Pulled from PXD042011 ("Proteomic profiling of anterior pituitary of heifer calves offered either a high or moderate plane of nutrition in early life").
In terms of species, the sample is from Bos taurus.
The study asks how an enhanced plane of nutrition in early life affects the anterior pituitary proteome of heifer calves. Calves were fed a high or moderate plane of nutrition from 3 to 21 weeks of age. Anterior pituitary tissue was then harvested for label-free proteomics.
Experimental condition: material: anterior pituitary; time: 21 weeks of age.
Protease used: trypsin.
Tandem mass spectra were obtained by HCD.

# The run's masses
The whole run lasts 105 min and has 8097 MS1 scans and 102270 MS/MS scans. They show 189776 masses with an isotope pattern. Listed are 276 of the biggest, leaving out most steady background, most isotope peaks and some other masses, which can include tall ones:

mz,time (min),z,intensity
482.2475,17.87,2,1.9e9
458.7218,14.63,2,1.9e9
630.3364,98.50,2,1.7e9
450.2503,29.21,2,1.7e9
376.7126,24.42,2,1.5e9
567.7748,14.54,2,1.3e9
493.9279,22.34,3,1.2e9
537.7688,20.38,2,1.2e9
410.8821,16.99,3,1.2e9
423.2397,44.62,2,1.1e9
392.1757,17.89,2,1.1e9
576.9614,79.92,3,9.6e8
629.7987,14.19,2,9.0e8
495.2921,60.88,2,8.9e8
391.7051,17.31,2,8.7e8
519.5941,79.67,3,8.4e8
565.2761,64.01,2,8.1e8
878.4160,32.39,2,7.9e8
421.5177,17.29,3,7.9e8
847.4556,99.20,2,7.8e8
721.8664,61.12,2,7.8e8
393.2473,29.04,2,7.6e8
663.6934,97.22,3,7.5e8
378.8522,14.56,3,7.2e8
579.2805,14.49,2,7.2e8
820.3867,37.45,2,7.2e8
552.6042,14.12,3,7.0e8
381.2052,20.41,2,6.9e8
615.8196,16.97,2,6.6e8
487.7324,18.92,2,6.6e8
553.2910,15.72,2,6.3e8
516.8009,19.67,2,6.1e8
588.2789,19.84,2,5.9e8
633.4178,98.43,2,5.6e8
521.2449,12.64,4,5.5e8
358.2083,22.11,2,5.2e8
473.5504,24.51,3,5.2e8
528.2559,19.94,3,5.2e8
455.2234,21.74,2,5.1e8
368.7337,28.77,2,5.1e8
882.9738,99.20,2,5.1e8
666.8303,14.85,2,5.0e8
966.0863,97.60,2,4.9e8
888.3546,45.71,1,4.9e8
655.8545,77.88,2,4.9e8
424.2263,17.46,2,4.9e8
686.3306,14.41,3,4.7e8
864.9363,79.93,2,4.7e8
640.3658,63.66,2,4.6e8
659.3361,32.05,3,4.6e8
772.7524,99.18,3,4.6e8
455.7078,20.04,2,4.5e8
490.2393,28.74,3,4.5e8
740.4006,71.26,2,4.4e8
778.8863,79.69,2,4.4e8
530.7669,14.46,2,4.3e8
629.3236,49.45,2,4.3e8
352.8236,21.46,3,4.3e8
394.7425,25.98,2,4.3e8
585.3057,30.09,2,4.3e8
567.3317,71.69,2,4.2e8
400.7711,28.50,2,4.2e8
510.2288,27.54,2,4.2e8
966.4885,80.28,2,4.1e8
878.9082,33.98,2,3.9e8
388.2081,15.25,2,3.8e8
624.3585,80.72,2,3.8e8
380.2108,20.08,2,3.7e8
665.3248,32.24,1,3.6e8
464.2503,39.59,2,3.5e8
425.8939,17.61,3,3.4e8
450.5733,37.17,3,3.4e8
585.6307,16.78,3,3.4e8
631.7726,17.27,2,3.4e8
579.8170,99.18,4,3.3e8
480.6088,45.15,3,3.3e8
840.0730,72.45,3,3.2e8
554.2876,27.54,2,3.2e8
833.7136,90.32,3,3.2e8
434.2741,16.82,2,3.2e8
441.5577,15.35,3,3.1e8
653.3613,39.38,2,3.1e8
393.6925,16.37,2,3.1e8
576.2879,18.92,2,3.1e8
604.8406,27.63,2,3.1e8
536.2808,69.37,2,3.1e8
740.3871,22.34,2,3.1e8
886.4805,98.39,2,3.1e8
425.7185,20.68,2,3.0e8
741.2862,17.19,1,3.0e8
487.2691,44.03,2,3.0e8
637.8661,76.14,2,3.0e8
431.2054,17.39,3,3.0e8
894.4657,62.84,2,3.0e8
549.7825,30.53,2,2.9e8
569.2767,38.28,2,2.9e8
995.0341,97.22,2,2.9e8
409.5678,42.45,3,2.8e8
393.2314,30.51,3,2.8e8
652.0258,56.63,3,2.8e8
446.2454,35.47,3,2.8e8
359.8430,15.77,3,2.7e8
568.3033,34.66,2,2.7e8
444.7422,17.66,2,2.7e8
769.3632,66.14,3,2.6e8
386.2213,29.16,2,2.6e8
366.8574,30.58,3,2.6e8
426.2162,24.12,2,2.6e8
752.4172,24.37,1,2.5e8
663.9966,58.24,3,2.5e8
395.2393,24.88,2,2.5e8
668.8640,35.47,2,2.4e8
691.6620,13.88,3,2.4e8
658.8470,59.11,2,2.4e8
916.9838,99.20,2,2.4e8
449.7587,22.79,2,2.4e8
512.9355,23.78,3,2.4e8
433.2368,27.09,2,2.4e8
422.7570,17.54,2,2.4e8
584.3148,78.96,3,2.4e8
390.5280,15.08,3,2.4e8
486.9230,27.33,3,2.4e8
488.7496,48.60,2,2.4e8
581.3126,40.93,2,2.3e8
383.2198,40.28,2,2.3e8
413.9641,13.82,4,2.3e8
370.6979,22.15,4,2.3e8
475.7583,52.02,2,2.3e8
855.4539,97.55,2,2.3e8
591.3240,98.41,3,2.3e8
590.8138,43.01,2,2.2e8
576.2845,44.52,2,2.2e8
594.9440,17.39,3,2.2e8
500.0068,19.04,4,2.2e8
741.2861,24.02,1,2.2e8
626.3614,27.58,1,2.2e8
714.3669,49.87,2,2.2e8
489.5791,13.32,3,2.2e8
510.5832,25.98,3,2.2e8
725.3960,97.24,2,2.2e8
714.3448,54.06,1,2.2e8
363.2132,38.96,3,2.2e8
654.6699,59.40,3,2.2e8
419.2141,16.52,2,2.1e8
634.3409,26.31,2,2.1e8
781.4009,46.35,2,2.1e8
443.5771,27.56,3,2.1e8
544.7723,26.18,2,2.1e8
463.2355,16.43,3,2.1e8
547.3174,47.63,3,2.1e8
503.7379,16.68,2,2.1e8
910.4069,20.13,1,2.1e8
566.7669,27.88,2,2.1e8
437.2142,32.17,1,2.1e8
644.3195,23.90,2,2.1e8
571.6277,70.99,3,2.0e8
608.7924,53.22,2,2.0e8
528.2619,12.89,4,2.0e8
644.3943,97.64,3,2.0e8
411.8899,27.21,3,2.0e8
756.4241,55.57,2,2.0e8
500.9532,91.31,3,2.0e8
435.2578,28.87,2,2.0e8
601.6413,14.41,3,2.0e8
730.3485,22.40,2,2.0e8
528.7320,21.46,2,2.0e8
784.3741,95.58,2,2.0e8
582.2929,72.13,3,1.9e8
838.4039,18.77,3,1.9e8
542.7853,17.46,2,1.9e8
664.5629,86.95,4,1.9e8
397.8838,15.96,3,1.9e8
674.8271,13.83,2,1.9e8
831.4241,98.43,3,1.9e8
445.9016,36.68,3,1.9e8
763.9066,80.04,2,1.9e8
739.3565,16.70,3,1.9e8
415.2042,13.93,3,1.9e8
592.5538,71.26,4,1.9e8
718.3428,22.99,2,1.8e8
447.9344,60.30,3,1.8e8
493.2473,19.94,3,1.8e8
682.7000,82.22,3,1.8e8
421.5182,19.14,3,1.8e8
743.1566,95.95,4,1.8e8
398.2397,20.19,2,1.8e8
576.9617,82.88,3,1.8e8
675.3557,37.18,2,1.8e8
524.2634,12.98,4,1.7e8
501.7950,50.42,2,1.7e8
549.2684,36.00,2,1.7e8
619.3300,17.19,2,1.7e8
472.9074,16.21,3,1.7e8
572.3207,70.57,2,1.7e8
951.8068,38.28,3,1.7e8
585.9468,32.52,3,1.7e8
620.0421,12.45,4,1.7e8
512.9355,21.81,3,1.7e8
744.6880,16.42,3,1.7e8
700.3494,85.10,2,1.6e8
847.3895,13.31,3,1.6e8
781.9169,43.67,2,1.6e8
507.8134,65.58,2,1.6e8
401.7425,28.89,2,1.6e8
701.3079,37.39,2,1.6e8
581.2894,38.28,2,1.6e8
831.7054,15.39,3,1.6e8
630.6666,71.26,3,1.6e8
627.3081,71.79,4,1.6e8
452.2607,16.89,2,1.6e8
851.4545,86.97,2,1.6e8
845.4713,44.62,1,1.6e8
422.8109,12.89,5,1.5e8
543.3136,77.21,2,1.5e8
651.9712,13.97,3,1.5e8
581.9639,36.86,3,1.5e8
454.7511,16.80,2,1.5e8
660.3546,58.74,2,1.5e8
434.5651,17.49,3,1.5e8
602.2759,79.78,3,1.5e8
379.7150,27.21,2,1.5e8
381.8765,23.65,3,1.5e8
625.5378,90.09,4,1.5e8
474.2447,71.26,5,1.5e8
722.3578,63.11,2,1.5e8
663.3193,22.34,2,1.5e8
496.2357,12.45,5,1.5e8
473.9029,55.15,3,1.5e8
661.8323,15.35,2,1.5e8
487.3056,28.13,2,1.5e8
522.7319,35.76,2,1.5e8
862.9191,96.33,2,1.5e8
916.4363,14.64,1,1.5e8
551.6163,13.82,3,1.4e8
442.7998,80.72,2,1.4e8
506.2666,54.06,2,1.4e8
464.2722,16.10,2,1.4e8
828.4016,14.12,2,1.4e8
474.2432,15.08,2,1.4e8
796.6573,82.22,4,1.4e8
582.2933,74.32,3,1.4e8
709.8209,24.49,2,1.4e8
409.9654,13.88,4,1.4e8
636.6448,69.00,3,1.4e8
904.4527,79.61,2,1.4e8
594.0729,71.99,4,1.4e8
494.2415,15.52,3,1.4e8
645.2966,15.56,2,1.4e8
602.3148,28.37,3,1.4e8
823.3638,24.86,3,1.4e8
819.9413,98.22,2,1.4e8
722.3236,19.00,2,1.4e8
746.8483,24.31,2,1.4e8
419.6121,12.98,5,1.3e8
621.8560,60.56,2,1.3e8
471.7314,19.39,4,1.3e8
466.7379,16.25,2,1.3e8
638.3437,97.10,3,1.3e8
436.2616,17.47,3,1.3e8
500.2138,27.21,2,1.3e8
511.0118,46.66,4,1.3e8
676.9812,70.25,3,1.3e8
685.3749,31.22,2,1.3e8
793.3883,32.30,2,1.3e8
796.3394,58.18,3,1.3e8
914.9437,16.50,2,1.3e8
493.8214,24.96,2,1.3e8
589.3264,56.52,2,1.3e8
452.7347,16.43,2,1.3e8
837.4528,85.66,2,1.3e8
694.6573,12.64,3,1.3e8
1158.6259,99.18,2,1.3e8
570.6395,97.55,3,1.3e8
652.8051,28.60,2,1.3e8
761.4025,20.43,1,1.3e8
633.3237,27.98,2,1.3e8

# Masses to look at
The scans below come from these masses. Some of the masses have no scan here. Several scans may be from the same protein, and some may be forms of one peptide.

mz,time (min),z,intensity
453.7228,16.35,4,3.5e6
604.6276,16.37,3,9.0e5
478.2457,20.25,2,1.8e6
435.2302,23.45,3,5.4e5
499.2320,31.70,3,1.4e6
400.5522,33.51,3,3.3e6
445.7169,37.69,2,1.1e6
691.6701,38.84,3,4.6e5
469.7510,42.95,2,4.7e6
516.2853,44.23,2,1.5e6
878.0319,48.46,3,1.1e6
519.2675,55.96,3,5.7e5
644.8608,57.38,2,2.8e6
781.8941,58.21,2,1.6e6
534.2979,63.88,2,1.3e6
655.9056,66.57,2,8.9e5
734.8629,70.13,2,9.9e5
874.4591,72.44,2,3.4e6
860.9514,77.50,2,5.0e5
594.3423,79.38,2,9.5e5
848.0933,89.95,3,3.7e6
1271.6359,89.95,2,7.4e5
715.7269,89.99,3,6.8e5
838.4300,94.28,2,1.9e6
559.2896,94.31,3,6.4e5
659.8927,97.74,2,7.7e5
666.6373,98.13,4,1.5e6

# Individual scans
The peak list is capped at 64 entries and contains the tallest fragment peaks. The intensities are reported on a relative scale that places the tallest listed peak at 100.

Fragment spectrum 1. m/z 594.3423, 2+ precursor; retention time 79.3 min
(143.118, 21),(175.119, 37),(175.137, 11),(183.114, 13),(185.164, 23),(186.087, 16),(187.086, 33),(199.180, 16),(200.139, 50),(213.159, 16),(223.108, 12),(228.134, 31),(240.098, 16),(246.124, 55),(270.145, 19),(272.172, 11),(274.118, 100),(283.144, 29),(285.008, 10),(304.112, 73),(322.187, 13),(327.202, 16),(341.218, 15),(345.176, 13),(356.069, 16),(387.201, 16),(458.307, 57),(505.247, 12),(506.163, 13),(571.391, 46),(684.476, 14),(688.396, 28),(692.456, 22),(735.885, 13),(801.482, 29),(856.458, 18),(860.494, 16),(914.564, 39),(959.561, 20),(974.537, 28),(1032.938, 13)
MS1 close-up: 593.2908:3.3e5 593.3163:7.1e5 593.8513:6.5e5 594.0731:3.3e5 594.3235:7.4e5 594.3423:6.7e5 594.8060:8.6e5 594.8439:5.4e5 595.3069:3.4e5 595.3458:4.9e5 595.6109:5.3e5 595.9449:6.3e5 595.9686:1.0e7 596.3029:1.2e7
Peak labels: y6+ (688.396), y7+ +L (801.482), y8+ +L (914.564), b2+ +SW (274.118), b3+ +L (387.201), y3-NH3+ (345.176), a2+ (246.124), LNV internal (327.202), LLN internal (341.218)
Peptide call: SWLLNVIQSK
P(correct): 90%
Protein: Nuclear RNA export factor 1 (NXF1, Q1RMS5)

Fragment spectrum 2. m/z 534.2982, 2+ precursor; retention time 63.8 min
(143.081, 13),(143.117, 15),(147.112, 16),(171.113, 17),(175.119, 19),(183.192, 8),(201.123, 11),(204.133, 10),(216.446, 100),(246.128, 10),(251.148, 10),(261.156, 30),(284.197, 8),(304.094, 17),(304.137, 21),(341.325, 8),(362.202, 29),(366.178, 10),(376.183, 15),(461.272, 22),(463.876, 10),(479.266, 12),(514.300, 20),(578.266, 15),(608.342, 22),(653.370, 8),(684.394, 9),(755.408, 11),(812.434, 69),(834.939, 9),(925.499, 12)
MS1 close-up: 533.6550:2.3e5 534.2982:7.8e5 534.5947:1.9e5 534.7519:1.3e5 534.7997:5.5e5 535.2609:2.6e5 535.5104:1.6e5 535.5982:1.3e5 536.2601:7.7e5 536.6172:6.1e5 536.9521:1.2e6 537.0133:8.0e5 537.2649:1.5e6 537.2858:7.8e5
Peak labels: y1+ +K (147.112), y2+ +G (204.133), y3+ +G (261.156), y4+ +T (362.202), y5+ +V (461.272), y6+ +F (608.342), y7+ +F (755.408), y8+ +G (812.434), y9+ +I (925.499), b2+ +AA (143.081)
Peptide call: AAIGFFVTGGK
P(correct): 99%
Protein: Focadhesin (FOCAD, A0A3Q1MN26)

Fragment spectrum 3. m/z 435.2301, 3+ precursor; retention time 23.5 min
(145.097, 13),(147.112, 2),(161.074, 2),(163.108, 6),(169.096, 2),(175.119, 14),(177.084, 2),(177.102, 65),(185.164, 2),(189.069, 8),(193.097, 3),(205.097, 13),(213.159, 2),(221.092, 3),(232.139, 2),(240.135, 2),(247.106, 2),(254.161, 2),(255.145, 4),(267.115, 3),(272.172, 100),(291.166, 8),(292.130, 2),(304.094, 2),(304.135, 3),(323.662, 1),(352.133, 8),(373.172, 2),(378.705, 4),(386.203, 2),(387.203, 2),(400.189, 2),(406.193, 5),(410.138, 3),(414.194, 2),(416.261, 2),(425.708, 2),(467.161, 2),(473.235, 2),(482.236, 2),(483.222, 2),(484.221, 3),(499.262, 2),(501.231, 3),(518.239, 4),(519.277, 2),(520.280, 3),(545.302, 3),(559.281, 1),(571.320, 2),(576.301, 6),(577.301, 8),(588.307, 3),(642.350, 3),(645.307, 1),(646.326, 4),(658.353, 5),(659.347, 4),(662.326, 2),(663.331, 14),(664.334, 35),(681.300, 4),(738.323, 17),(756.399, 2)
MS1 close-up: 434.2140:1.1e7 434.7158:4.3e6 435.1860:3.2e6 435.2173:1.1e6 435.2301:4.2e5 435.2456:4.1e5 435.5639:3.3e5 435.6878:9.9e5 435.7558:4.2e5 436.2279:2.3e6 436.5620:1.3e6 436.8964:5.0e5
Peak labels: y1+ +R (175.119), y3+ +LQ (416.261), y4+ +E (545.302), y5+ +P (642.350), y9++ (588.307), b3+ +QDR (400.189), b4+ +V (499.262), b5+ +Y (662.326), b4-NH3+ (482.236), b5-NH3+ (645.307)
Peptide call: QDRVYPELQR
P(correct): 90%
Protein: Focadhesin (FOCAD, A0A3Q1MN26)
Another precursor seems to contribute: MGYMDPR/2 at m/z 435.19, with b2+ (189.069), y2+ (272.172), b3+ (352.133), y4+ (518.239), y5+ (681.300), y6+ (738.323)

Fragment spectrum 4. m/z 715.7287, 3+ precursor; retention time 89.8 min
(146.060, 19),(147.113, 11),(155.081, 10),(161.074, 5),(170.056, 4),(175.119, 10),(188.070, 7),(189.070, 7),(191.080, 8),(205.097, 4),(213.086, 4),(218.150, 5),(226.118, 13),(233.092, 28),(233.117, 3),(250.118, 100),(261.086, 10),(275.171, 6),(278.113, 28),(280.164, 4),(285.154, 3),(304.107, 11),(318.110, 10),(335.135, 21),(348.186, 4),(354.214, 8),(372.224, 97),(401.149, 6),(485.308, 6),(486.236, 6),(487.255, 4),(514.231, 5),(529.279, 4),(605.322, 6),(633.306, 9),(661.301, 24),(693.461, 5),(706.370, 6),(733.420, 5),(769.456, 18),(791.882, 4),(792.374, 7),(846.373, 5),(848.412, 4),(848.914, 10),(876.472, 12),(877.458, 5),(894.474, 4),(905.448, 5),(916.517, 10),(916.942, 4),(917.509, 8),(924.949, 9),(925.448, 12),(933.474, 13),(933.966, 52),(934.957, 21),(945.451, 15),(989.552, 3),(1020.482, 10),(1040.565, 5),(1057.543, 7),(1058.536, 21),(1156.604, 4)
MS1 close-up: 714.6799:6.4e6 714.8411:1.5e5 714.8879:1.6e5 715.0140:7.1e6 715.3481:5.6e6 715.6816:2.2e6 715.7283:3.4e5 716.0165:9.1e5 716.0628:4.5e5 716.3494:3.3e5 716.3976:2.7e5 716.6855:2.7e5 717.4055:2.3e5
Peak labels: y1+ +K (147.113), y4+ +GSG (348.186), y7+ +GIS (605.322), y8+ +T (706.370), y10+ +GL (876.472), y11+ +I (989.552), b8+ (894.474), b9+ +Y (1057.543), b9++ (529.279), b10+ +V (1156.604), b8-NH3+ (877.458)
Peptide call: RPELPPGFYVIGLTGISGSGK
P(correct): 90%
Protein: Bifunctional coenzyme A synthase (COASY, E1BEL9)

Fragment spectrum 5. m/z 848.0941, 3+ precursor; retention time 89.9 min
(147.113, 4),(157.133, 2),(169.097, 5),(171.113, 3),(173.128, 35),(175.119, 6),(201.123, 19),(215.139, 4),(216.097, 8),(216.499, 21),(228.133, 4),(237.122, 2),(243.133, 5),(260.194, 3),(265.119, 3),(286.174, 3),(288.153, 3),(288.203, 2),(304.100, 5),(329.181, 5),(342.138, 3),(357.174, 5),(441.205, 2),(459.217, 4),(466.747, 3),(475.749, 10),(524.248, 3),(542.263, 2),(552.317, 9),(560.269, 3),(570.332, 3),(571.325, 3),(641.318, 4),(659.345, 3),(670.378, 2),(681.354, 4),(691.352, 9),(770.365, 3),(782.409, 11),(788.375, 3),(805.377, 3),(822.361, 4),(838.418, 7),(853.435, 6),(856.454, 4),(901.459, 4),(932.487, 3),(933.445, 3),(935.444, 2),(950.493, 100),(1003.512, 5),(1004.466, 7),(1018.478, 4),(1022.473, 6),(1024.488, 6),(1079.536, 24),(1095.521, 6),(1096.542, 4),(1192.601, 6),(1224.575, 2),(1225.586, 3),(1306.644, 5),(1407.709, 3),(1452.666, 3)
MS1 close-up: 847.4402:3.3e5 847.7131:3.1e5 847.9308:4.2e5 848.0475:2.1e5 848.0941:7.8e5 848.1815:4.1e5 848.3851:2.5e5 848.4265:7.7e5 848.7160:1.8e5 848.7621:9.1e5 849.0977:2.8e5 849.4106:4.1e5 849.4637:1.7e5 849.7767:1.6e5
Peak labels: y1+ +R (175.119), y2+ +L (288.203), y4+ +YT (552.317), y5+ +E (681.354), y6+ +T (782.409), y7+ +A (853.435), y8+ +P (950.493), y8++ (475.749), y9+ +E (1079.536), y10+ +L (1192.601), y11+ +N (1306.644), y12+ +T (1407.709), b2+ +TV (201.123), b3+ +S (288.153), b5+ +GN (459.217), b6+ +T (560.269), b7+ +V (659.345), b8+ +E (788.375), b10+ +YA (1022.473), y8-H2O+ (932.487), y8-H2O++ (466.747), b5-H2O+ (441.205), b6-H2O+ (542.263), b7-H2O+ (641.318), b8-H2O+ (770.365), b9-H2O+ (933.445), b10-H2O+ (1004.466), a2+ (173.128), PA internal (169.097), LT internal (215.139), NT internal (216.097), NL internal (228.133), YT-CO internal (237.122), LE internal (243.133), YT internal (265.119), ALT internal (286.174), LTN internal (329.181), NLE internal (357.174)
Peptide call: TVSGNTVEYALTNLEPATEYTLR
P(correct): 99%
Protein: Tenascin (TNC, F1MRZ6)

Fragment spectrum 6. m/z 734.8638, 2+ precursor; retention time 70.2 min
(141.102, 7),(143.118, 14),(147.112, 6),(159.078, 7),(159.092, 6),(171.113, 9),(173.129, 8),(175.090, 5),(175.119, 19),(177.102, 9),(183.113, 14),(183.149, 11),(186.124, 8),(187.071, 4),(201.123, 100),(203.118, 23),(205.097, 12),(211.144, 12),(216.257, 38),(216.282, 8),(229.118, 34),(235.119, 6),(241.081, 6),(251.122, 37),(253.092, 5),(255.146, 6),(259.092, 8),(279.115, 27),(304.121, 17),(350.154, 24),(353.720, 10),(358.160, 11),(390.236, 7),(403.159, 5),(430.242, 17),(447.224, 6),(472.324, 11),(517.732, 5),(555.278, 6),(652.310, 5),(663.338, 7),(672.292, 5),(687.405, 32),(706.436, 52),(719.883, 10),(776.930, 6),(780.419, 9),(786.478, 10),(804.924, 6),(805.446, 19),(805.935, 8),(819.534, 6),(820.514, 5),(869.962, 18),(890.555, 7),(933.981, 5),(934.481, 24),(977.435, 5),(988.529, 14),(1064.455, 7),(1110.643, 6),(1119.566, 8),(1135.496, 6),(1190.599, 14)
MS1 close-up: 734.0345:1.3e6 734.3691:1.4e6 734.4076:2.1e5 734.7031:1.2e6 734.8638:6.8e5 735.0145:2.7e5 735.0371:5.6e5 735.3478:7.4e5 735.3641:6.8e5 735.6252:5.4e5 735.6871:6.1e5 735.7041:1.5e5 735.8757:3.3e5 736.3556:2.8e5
Peak labels: y1+ +K (147.112), y4+ +SVG (390.236), y7+ +PSL (687.405), y8+ +V (786.478), y10+ +SD (988.529), y11+ +M (1119.566), y12+ +A (1190.599), b2+ +FM (279.115), b3+ +A (350.154), y2-H2O+ (186.124), a2+ (251.122)
Peptide call: FMAMSDVPSLSVGK
P(correct): 99%
Protein: Focadhesin (FOCAD, A0A3Q1MN26)

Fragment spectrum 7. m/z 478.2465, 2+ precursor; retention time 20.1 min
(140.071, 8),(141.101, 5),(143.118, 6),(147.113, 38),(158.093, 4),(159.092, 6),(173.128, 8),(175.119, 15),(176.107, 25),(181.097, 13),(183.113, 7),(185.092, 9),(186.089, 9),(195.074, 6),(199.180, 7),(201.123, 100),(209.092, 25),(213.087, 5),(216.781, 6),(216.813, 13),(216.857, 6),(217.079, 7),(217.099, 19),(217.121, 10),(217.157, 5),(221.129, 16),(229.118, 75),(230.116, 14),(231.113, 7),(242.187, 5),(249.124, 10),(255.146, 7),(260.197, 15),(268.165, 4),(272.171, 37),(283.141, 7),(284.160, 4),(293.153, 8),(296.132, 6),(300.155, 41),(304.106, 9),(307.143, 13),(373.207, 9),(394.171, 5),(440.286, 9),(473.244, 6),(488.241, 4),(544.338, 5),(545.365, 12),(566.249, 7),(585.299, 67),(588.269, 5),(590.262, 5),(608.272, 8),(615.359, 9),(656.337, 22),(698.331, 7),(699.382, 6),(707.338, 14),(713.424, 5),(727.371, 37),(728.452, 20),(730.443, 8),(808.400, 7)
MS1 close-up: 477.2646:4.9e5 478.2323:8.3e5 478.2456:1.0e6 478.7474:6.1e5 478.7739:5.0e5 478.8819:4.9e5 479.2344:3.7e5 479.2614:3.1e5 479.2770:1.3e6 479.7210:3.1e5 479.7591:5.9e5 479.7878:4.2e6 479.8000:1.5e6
Peak labels: y1+ +R (175.119), y2+ +P (272.171), y4+ +SE (488.241), y5+ +P (585.299), y5++ (293.153), y6+ +A (656.337), y7+ +A (727.371), b2+ +DL (229.118), b3+ +A (300.155), y1-NH3+ (158.093), y2-NH3+ (255.146), a2+ (201.123), PS internal (185.092)
Peptide call: DLAAPSEPR
P(correct): 99%
Protein: Tenascin (TNC, F1MRZ6)

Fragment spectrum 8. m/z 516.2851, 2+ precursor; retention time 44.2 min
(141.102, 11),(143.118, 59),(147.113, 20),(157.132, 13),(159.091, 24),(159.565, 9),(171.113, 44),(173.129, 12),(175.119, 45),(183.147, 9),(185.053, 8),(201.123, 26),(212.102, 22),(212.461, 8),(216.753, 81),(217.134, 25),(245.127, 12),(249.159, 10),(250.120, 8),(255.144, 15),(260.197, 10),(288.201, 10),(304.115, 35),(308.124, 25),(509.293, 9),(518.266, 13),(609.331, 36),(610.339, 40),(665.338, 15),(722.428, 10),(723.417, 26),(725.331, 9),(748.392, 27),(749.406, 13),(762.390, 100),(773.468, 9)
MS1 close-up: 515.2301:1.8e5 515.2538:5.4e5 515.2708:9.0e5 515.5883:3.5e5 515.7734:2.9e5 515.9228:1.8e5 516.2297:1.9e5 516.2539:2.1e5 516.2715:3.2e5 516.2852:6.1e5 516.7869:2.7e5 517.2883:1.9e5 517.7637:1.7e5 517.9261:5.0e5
Peak labels: y1+ +R (175.119), y5+ (518.266), y6+ +F (665.338), y7+ +P (762.390), b2+ +GI (171.113), y2-NH3+ (245.127), a2+ (143.118)
Peptide call: GIVPFQAGSR
P(correct): 98%
Protein: Zinc finger CCCH-type containing, antiviral 1 (ZC3HAV1, E1BCF8)

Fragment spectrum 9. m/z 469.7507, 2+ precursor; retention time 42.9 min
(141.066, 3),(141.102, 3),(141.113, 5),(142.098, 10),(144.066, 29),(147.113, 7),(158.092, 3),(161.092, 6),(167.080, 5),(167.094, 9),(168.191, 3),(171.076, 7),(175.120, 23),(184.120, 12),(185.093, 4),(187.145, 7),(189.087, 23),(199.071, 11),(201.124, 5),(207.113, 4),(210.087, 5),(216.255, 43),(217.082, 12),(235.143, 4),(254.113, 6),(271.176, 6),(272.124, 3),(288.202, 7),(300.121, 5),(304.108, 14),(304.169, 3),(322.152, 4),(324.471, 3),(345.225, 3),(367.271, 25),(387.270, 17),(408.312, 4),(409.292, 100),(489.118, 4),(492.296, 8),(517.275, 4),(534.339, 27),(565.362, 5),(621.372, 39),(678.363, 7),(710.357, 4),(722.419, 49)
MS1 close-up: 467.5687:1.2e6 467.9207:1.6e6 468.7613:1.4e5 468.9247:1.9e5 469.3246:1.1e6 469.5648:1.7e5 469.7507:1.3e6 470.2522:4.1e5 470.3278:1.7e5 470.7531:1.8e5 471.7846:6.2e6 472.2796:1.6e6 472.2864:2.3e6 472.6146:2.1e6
Peak labels: y1+ +R (175.120), y2+ +L (288.202), y3+ +V (387.270), y4+ +F (534.339), y5+ +S (621.372), y6+ +T (722.419), b2+ +DT (217.082), y1-NH3+ (158.092), y2-NH3+ (271.176), b2-H2O+ (199.071), b3-H2O+ (300.121), a2+ (189.087)
Peptide call: DTTSFVLR
P(correct): 99%
Protein: Tenascin (TNC, F1MRZ6)

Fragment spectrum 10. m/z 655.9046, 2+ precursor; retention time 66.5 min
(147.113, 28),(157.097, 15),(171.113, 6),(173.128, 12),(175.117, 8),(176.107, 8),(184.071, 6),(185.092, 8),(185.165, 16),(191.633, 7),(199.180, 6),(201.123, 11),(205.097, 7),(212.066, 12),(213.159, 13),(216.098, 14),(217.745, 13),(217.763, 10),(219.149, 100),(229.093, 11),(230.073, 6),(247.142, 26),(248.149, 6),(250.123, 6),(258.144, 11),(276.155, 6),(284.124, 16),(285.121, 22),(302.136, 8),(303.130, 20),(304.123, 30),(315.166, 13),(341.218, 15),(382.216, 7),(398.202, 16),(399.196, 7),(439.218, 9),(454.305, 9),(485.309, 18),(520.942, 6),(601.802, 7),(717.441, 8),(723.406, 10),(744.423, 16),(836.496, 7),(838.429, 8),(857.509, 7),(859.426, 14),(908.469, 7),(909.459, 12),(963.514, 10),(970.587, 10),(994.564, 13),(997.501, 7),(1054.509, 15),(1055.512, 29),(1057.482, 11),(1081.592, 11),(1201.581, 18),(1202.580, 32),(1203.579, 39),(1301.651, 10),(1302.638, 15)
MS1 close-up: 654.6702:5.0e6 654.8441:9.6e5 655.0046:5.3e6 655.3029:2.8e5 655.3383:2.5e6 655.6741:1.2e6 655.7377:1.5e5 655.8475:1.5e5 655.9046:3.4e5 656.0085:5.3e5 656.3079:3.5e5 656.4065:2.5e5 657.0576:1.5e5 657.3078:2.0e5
Peak labels: y1+ +K (147.113), y4+ +PQL (485.309), y7+ +GTT (744.423), y8+ +L (857.509), y9+ +L (970.587), b2+ +VI (213.159), b3+ +Q (341.218), b4+ +L (454.305), a2+ (185.165)
Peptide call: VIQLLGTTPQLK
P(correct): 85%
Next best: another sequence or form [15%]
Protein: Focadhesin (FOCAD, A0A3Q1MN26)

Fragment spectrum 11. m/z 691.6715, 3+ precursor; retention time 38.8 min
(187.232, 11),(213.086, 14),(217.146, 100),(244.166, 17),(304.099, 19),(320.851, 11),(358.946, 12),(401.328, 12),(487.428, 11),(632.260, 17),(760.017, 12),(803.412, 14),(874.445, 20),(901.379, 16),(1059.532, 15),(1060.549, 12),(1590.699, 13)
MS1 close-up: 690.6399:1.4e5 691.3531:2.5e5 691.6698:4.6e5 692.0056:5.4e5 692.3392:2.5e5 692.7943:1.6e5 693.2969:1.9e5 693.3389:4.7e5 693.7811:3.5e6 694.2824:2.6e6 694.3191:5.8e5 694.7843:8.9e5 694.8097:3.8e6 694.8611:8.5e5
Peak labels: y2+ +PK (244.166), y7+ (803.412), y8+ +A (874.445), y10+ +NA (1059.532), b6+ (632.260), b9+ +PAT (901.379)
Peptide call: GDKESDPATINAATELDTPK
P(correct): 90%
Protein: Tenascin (TNC, F1MRZ6)

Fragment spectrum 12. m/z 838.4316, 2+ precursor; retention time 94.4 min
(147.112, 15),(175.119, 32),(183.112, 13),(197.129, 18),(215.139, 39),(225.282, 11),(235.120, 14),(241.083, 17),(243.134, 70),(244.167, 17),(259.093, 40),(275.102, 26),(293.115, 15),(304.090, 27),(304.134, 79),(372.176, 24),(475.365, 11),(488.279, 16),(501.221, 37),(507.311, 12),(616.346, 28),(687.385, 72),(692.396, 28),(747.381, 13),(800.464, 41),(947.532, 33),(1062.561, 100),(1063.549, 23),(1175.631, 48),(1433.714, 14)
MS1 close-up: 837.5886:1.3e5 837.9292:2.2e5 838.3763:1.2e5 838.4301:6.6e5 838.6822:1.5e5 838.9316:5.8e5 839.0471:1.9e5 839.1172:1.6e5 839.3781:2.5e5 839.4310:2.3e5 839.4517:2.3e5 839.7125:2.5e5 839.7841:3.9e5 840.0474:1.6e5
Peak labels: y1+ +R (175.119), y4+ +ELA (488.279), y5+ +Q (616.346), y6+ +A (687.385), y7+ +L (800.464), y8+ +F (947.532), y9+ +D (1062.561), y10+ +I (1175.631), y12+ +EE (1433.714), b2+ +LE (243.134), b3+ +E (372.176), b4+ +E (501.221), a2+ (215.139), EE-H2O internal (241.083), EE internal (259.093)
Peptide call: LEEEIDFLAQELAR
P(correct): 99%
Protein: Neural proliferation, differentiation and control 1 (NPDC1, A0AAA9TY96)

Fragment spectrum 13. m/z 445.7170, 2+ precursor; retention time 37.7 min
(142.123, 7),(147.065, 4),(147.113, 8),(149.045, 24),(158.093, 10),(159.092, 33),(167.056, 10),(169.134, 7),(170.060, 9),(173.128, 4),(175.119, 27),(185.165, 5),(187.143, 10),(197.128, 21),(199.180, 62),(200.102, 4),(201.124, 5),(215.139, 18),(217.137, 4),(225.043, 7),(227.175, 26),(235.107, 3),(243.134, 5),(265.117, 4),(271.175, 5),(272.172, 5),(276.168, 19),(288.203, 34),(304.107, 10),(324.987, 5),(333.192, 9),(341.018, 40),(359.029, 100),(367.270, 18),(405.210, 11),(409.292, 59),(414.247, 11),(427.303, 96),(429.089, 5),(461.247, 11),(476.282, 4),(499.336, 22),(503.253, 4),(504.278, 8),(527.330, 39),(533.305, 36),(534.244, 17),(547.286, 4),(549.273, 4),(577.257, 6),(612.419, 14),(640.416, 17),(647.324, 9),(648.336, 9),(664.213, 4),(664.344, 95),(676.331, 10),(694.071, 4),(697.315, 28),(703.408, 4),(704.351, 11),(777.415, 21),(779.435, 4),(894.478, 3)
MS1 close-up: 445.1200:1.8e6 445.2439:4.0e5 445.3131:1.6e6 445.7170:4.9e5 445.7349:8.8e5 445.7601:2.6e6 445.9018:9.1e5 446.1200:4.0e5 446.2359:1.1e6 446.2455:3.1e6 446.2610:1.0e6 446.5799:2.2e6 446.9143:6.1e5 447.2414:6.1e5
Peak labels: no assignments
Peptide call: no confident match
Several fragments fit a peptide of similar m/z: RISGLIYEETR/3 at m/z 446.25, with y1+ (175.119), y2+ (276.168), y3+ (405.210), b4+ (414.247), b5+ (527.330), b6+ (640.416), y5+ (697.315)

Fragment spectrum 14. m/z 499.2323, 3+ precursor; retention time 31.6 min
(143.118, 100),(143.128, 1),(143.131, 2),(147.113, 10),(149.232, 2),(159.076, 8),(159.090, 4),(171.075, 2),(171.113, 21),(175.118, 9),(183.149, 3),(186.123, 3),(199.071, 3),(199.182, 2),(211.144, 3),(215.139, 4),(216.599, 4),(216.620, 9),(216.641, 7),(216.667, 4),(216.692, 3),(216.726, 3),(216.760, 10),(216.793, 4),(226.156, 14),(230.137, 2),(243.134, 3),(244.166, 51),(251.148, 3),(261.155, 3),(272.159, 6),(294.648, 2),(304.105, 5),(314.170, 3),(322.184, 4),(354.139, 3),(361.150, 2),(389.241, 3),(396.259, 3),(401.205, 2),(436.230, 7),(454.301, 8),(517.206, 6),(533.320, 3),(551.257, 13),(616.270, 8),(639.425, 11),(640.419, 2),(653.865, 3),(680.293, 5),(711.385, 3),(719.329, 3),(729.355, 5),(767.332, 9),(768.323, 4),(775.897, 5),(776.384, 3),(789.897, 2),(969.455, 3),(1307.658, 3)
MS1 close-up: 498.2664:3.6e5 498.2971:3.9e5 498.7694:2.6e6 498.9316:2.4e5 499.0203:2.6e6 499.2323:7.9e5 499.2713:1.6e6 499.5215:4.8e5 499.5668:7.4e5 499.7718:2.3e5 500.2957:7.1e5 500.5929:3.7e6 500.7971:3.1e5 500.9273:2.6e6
Peak labels: y1+ +R (175.118), y2+ +F (322.184), y3+ +N (436.230), y4+ +D (551.257), y5+ +E (680.293), y6+ +S (767.332), b4+ (517.206), b5+ +V (616.270), b6+ +L (729.355)
Peptide call: YSHEVLSEDNFR
P(correct): 99%
Protein: Zinc finger CCCH-type containing, antiviral 1 (ZC3HAV1, E1BCF8)

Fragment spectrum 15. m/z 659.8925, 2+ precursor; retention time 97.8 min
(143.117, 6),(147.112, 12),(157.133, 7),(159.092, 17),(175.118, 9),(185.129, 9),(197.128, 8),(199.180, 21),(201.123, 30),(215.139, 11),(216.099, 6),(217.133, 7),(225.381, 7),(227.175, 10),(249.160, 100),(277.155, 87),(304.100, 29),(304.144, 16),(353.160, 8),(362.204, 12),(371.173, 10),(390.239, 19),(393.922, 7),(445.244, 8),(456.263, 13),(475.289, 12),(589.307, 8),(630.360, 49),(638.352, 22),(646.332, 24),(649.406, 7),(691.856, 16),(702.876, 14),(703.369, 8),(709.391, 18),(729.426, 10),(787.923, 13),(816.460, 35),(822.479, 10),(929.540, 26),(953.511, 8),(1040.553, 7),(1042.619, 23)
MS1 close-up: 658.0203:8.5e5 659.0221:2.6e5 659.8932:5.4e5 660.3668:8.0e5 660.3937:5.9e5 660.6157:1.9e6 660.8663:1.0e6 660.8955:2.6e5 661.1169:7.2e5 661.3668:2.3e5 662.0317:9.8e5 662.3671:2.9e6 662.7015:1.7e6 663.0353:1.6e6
Peak labels: y1+ +K (147.112), y5+ (630.360), y6+ +V (729.426), y7+ +S (816.460), y8+ +L (929.540), y9+ +L (1042.619), b2+ +YL (277.155), b3+ +L (390.239), y8-H2O++ (456.263), a2+ (249.160), VP internal (197.128), LL-CO internal (199.180), LS internal (201.123), LL internal (227.175), PSW-H2O internal (353.160), PSW internal (371.173), imm W (159.092)
Peptide call: YLLLSVPSWIK
P(correct): 99%
Protein: Focadhesin (FOCAD, A0A3Q1MN26)

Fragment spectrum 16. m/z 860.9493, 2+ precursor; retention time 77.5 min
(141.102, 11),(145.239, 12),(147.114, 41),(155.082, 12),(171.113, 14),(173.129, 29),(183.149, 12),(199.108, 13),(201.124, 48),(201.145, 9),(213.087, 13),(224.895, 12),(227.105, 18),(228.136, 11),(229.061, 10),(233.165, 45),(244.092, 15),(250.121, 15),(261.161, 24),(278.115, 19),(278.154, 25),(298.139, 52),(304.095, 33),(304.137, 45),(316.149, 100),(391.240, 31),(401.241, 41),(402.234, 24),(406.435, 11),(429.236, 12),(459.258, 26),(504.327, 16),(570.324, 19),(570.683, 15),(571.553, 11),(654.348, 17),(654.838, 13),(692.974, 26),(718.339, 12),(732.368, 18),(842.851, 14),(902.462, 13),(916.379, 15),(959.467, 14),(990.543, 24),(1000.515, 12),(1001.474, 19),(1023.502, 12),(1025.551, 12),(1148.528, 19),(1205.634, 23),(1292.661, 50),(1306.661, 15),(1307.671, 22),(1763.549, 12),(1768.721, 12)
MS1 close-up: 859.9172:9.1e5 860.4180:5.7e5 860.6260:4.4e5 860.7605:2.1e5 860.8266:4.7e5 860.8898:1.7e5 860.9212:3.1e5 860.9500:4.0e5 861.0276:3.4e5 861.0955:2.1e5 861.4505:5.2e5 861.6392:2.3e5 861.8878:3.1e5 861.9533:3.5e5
Peak labels: y1+ +K (147.114), y2+ +M (278.154), y3+ +L (391.240), y4+ +L (504.327), y8+ (990.543), y10+ +SQ (1205.634), y11+ +S (1292.661), b2+ +LS (201.124), b3+ +D (316.149), b4+ +I (429.236), b3-H2O+ (298.139), a2+ (173.129), a4+ (401.241)
Peptide call: LSDISSQQMNLLLMK
P(correct): 99%
Protein: Focadhesin (FOCAD, A0A3Q1MN26)

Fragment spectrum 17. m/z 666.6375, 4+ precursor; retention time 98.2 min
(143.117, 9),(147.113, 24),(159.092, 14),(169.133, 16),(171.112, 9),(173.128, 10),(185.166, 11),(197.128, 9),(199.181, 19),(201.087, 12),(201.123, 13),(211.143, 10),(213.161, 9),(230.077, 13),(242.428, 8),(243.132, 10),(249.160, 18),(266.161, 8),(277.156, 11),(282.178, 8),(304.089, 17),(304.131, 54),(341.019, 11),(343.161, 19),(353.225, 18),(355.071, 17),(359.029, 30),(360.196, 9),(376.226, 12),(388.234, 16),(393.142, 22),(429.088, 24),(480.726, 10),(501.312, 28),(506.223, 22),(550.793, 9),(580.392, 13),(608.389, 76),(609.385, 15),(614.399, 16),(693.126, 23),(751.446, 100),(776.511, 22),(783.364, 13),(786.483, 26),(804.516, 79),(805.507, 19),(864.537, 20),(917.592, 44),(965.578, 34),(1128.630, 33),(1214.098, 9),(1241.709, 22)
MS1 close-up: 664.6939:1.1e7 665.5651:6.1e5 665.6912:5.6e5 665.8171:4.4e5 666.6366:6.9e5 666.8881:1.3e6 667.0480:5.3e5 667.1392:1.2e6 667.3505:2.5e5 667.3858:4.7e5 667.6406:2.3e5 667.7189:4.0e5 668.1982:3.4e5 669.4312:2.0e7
Peak labels: y1+ +K (147.113), y7+ (751.446), y7++ (376.226), y8+ +L (864.537), y9+ +T (965.578), y10+ +Y (1128.630), y11+ +L (1241.709), b2+ +LG (171.112), b6+ (608.389), b7++ +P (353.225), b8+ +V (804.516), b9+ +L (917.592), y2-H2O+ (266.161), a2+ (143.117), a6+ (580.392), a8+ (776.511), PV-CO internal (169.133), VL-CO internal (185.166), PV internal (197.128), PL internal (211.143), VL internal (213.161), ND internal (230.077), LY-CO internal (249.160), LY internal (277.156), NDI internal (343.161), YND internal (393.142), LYND internal (506.223)
Peptide call: LGRPLAPVLYNDILYTLPTLGVHK
P(correct): 90%
Protein: Focadhesin (FOCAD, A0A3Q1MN26)

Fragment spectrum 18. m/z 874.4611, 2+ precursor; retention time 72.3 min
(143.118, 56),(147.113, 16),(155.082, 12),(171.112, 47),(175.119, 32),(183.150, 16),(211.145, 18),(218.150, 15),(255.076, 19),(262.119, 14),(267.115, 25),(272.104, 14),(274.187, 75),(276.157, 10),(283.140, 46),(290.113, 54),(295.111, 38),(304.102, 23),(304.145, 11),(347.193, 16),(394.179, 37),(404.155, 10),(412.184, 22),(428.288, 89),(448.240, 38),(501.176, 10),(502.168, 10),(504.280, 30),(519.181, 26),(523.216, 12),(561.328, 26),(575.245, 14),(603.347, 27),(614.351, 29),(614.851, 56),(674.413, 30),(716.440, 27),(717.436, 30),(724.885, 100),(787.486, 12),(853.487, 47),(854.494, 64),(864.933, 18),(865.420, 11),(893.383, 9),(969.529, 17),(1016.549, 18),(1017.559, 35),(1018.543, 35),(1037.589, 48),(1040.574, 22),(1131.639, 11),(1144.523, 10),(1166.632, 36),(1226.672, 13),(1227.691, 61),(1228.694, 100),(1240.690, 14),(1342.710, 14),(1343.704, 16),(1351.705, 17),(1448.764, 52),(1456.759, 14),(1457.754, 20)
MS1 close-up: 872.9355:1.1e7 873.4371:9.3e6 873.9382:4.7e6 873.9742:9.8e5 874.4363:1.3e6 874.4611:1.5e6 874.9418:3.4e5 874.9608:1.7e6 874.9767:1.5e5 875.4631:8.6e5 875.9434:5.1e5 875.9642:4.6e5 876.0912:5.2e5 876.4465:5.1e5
Peak labels: y1+ +K (147.113), y2+ +E (276.157), y3+ +A (347.193), y4+ +T (448.240), y5+ +L (561.328), y6+ +L (674.413), y7+ +I (787.486), y9+ +YS (1037.589), y10+ +E (1166.632), y12+ +GQ (1351.705), y13+ +P (1448.764), y13++ (724.885), b2+ +GL (171.112), a2+ (143.118), PGQ internal (283.140), EPGQ internal (412.184), PGQEY internal (575.245)
Peptide call: GLEPGQEYSILLTAEK
P(correct): 99%
Protein: Tenascin (TNC, F1MRZ6)

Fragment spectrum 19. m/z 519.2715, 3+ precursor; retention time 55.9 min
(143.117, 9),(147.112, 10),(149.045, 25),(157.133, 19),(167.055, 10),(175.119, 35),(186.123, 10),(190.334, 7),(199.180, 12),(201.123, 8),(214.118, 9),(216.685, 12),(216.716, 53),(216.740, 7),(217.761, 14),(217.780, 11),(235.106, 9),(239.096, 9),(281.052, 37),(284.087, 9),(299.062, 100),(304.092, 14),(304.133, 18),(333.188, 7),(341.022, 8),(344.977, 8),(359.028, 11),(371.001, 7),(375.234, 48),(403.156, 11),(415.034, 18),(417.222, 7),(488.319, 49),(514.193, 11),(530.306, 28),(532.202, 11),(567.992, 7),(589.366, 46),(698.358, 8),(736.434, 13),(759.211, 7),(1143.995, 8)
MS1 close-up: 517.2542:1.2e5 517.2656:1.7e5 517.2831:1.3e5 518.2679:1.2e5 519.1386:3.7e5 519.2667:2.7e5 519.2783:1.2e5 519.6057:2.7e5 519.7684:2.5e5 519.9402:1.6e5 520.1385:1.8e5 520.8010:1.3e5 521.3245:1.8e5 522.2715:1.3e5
Peak labels: no assignments
Peptide call: unassigned

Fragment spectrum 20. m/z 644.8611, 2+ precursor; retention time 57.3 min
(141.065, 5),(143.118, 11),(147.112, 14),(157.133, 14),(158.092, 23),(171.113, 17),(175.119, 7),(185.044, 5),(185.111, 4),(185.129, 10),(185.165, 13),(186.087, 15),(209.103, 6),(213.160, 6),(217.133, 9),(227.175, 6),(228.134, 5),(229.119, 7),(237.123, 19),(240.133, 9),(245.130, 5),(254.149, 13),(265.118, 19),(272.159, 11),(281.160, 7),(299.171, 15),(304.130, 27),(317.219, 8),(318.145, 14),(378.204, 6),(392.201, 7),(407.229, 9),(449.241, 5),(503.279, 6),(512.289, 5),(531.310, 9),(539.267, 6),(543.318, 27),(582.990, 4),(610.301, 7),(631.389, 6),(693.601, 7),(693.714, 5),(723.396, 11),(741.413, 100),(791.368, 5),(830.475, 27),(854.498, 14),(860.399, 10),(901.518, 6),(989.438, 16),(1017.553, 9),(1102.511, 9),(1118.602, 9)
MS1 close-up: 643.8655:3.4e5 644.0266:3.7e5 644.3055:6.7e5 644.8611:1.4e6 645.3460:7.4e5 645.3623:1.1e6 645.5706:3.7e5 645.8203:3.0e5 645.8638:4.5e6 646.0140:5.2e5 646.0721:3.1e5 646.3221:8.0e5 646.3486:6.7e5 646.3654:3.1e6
Peak labels: y1+ +K (147.112), y3+ +GL (317.219), y5+ +PE (543.318), y7+ +PT (741.413), y8+ +L (854.498), y9+ +Y (1017.553), y10+ +T (1118.602), b2+ +VA (171.113), b3+ +T (272.159), y7-H2O+ (723.396), b3-H2O+ (254.149), a2+ (143.118), TYL internal (378.204), ATYL internal (449.241)
Peptide call: VATYLPTPEGLK
P(correct): 99%
Protein: Tenascin (TNC, F1MRZ6)
Another precursor seems to contribute: NALESYAFNMK/2 at m/z 644.31, with b2+ (186.087), b3+ (299.171), y4+ (539.267), y5+ (610.301), y7+ (860.399), y8+ (989.438)

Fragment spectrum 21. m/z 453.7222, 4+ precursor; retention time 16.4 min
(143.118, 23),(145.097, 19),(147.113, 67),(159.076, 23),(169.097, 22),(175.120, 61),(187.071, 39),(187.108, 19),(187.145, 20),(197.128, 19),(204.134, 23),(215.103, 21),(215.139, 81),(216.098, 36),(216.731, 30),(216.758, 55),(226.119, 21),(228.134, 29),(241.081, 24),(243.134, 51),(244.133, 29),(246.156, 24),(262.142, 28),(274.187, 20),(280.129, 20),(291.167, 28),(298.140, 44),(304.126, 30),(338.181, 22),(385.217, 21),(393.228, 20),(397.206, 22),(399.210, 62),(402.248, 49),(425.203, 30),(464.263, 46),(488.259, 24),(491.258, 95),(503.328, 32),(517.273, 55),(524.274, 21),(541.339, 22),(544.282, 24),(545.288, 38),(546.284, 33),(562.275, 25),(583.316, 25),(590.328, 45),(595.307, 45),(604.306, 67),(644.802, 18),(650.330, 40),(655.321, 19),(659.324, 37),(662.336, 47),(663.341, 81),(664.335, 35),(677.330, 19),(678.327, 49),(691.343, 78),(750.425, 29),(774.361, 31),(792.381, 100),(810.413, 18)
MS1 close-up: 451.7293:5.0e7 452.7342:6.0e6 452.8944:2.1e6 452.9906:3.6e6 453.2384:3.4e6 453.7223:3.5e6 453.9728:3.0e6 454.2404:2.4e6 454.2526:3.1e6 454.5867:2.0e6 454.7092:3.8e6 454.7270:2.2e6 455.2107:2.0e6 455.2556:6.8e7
Peak labels: y1+ +K (147.113), y2+ +D (262.142), y3+ +Y (425.203), y4+ +V (524.274), y5+ +A (595.307), b2+ +VD (215.103), b7++ (397.206), b12++ (644.802), y2-H2O+ (244.133), a2+ (187.108)
Peptide call: VDLRDHGESAHAVYDK
P(correct): 90%
Protein: Tenascin (TNC, F1MRZ6)

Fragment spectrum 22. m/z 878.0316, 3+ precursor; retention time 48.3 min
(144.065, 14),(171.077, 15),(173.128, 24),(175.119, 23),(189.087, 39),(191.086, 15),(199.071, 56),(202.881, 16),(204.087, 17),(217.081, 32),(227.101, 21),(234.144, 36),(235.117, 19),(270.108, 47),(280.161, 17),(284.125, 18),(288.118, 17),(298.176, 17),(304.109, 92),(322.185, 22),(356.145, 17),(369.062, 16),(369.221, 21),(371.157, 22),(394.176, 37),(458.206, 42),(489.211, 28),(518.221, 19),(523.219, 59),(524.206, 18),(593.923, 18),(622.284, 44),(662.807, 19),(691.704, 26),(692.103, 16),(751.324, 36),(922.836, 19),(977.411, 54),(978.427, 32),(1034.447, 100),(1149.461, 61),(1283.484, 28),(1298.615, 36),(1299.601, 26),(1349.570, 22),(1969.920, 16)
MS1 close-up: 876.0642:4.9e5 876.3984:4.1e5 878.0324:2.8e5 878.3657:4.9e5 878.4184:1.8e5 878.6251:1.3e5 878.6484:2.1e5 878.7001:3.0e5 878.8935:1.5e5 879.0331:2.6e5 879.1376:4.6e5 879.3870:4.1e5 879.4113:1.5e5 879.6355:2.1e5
Peak labels: y2+ +SK (234.144), y3+ +C[+57.0215] (394.176), y4+ +E (523.219), y5+ +V (622.284), y6+ +E (751.324), y8+ +PE (977.411), y8++ (489.211), y9+ +G (1034.447), y10+ +D (1149.461), y12+ +SL (1349.570), b2+ +DT (217.081), b3+ +A (288.118), b11+ (1283.484), b2-H2O+ (199.071), b3-H2O+ (270.108), b4-H2O+ (371.157), b5-H2O+ (518.221), a2+ (189.087), PE internal (227.101), GPE internal (284.125), PEE internal (356.145)
Peptide call: DTATFGC[+57.0215]HETYSLDGPEEVEC[+57.0215]SK
P(correct): 99%
Protein: Beta-2-glycoprotein 1 (APOH, P17690)

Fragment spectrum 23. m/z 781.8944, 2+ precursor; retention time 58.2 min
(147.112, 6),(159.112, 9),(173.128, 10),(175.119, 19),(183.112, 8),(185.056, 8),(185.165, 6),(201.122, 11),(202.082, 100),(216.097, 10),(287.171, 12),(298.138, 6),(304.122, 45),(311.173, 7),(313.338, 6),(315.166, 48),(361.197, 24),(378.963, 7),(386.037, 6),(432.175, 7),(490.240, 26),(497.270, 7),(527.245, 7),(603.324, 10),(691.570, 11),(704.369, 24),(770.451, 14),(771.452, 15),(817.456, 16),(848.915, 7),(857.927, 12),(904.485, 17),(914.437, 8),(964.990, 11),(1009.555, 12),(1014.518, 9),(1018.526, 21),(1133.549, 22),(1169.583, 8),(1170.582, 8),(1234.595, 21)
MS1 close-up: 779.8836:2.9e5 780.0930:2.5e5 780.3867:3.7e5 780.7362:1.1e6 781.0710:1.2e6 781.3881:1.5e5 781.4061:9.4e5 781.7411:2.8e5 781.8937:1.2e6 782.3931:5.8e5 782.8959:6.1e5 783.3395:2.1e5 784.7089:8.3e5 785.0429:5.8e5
Peak labels: y1+ +R (175.119), y2+ +W (361.197), y3+ +E (490.240), y4+ +L (603.324), y5+ +T (704.369), y6+ +I (817.456), y7+ +S (904.485), y8+ +N (1018.526), y9+ +D (1133.549), y10+ +T (1234.595), b2+ +IS (201.122), b2-H2O+ (183.112), b3-H2O+ (311.173), b5-H2O+ (527.245), a2+ (173.128), NSI internal (315.166)
Peptide call: ISQTDNSITLEWR
P(correct): 99%
Protein: Tenascin (TNC, F1MRZ6)

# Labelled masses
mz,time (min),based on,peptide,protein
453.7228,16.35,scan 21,VDLRDHGESAHAVYDK,TNC
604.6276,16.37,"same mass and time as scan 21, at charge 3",VDLRDHGESAHAVYDK,TNC
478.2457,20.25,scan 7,DLAAPSEPR,TNC
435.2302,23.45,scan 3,QDRVYPELQR,FOCAD
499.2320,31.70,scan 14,YSHEVLSEDNFR,ZC3HAV1
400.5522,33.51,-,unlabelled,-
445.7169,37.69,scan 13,unlabelled,-
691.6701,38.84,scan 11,GDKESDPATINAATELDTPK,TNC
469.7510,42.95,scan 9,DTTSFVLR,TNC
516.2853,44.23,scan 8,GIVPFQAGSR,ZC3HAV1
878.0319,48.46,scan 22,DTATFGC[+57.0215]HETYSLDGPEEVEC[+57.0215]SK,APOH
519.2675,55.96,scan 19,unlabelled,-
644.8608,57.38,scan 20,VATYLPTPEGLK,TNC
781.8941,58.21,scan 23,ISQTDNSITLEWR,TNC
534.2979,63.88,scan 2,AAIGFFVTGGK,FOCAD
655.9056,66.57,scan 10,VIQLLGTTPQLK,FOCAD
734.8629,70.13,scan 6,FMAMSDVPSLSVGK,FOCAD
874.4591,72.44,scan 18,GLEPGQEYSILLTAEK,TNC
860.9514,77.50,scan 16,LSDISSQQMNLLLMK,FOCAD
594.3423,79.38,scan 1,SWLLNVIQSK,NXF1
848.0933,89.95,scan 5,TVSGNTVEYALTNLEPATEYTLR,TNC
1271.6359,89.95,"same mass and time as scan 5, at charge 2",TVSGNTVEYALTNLEPATEYTLR,TNC
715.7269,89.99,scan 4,RPELPPGFYVIGLTGISGSGK,COASY
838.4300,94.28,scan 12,LEEEIDFLAQELAR,NPDC1
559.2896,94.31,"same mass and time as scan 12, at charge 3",LEEEIDFLAQELAR,NPDC1
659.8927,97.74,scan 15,YLLLSVPSWIK,FOCAD
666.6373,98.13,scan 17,LGRPLAPVLYNDILYTLPTLGVHK,FOCAD

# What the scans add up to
- Scans 2, 3, 6, 10, 15, 16 and 17: 7 peptides of Focadhesin (FOCAD, A0A3Q1MN26). These scans cover residues 553-576, 585-596, 610-633, 1165-1179, 1426-1436 and 1525-1535 of its 1861 residues.
- Scans 5, 7, 9, 11, 18, 20, 21 and 23: 8 peptides of Tenascin (TNC, F1MRZ6). These scans cover residues 76-84, 708-719, 902-914, 970-989, 1034-1057, 2027-2049 and 2257-2272 of its 2384 residues.
- Scans 8 and 14: 2 peptides of Zinc finger CCCH-type containing, antiviral 1 (ZC3HAV1, E1BCF8). These scans cover residues 108-119 and 638-647 of its 896 residues.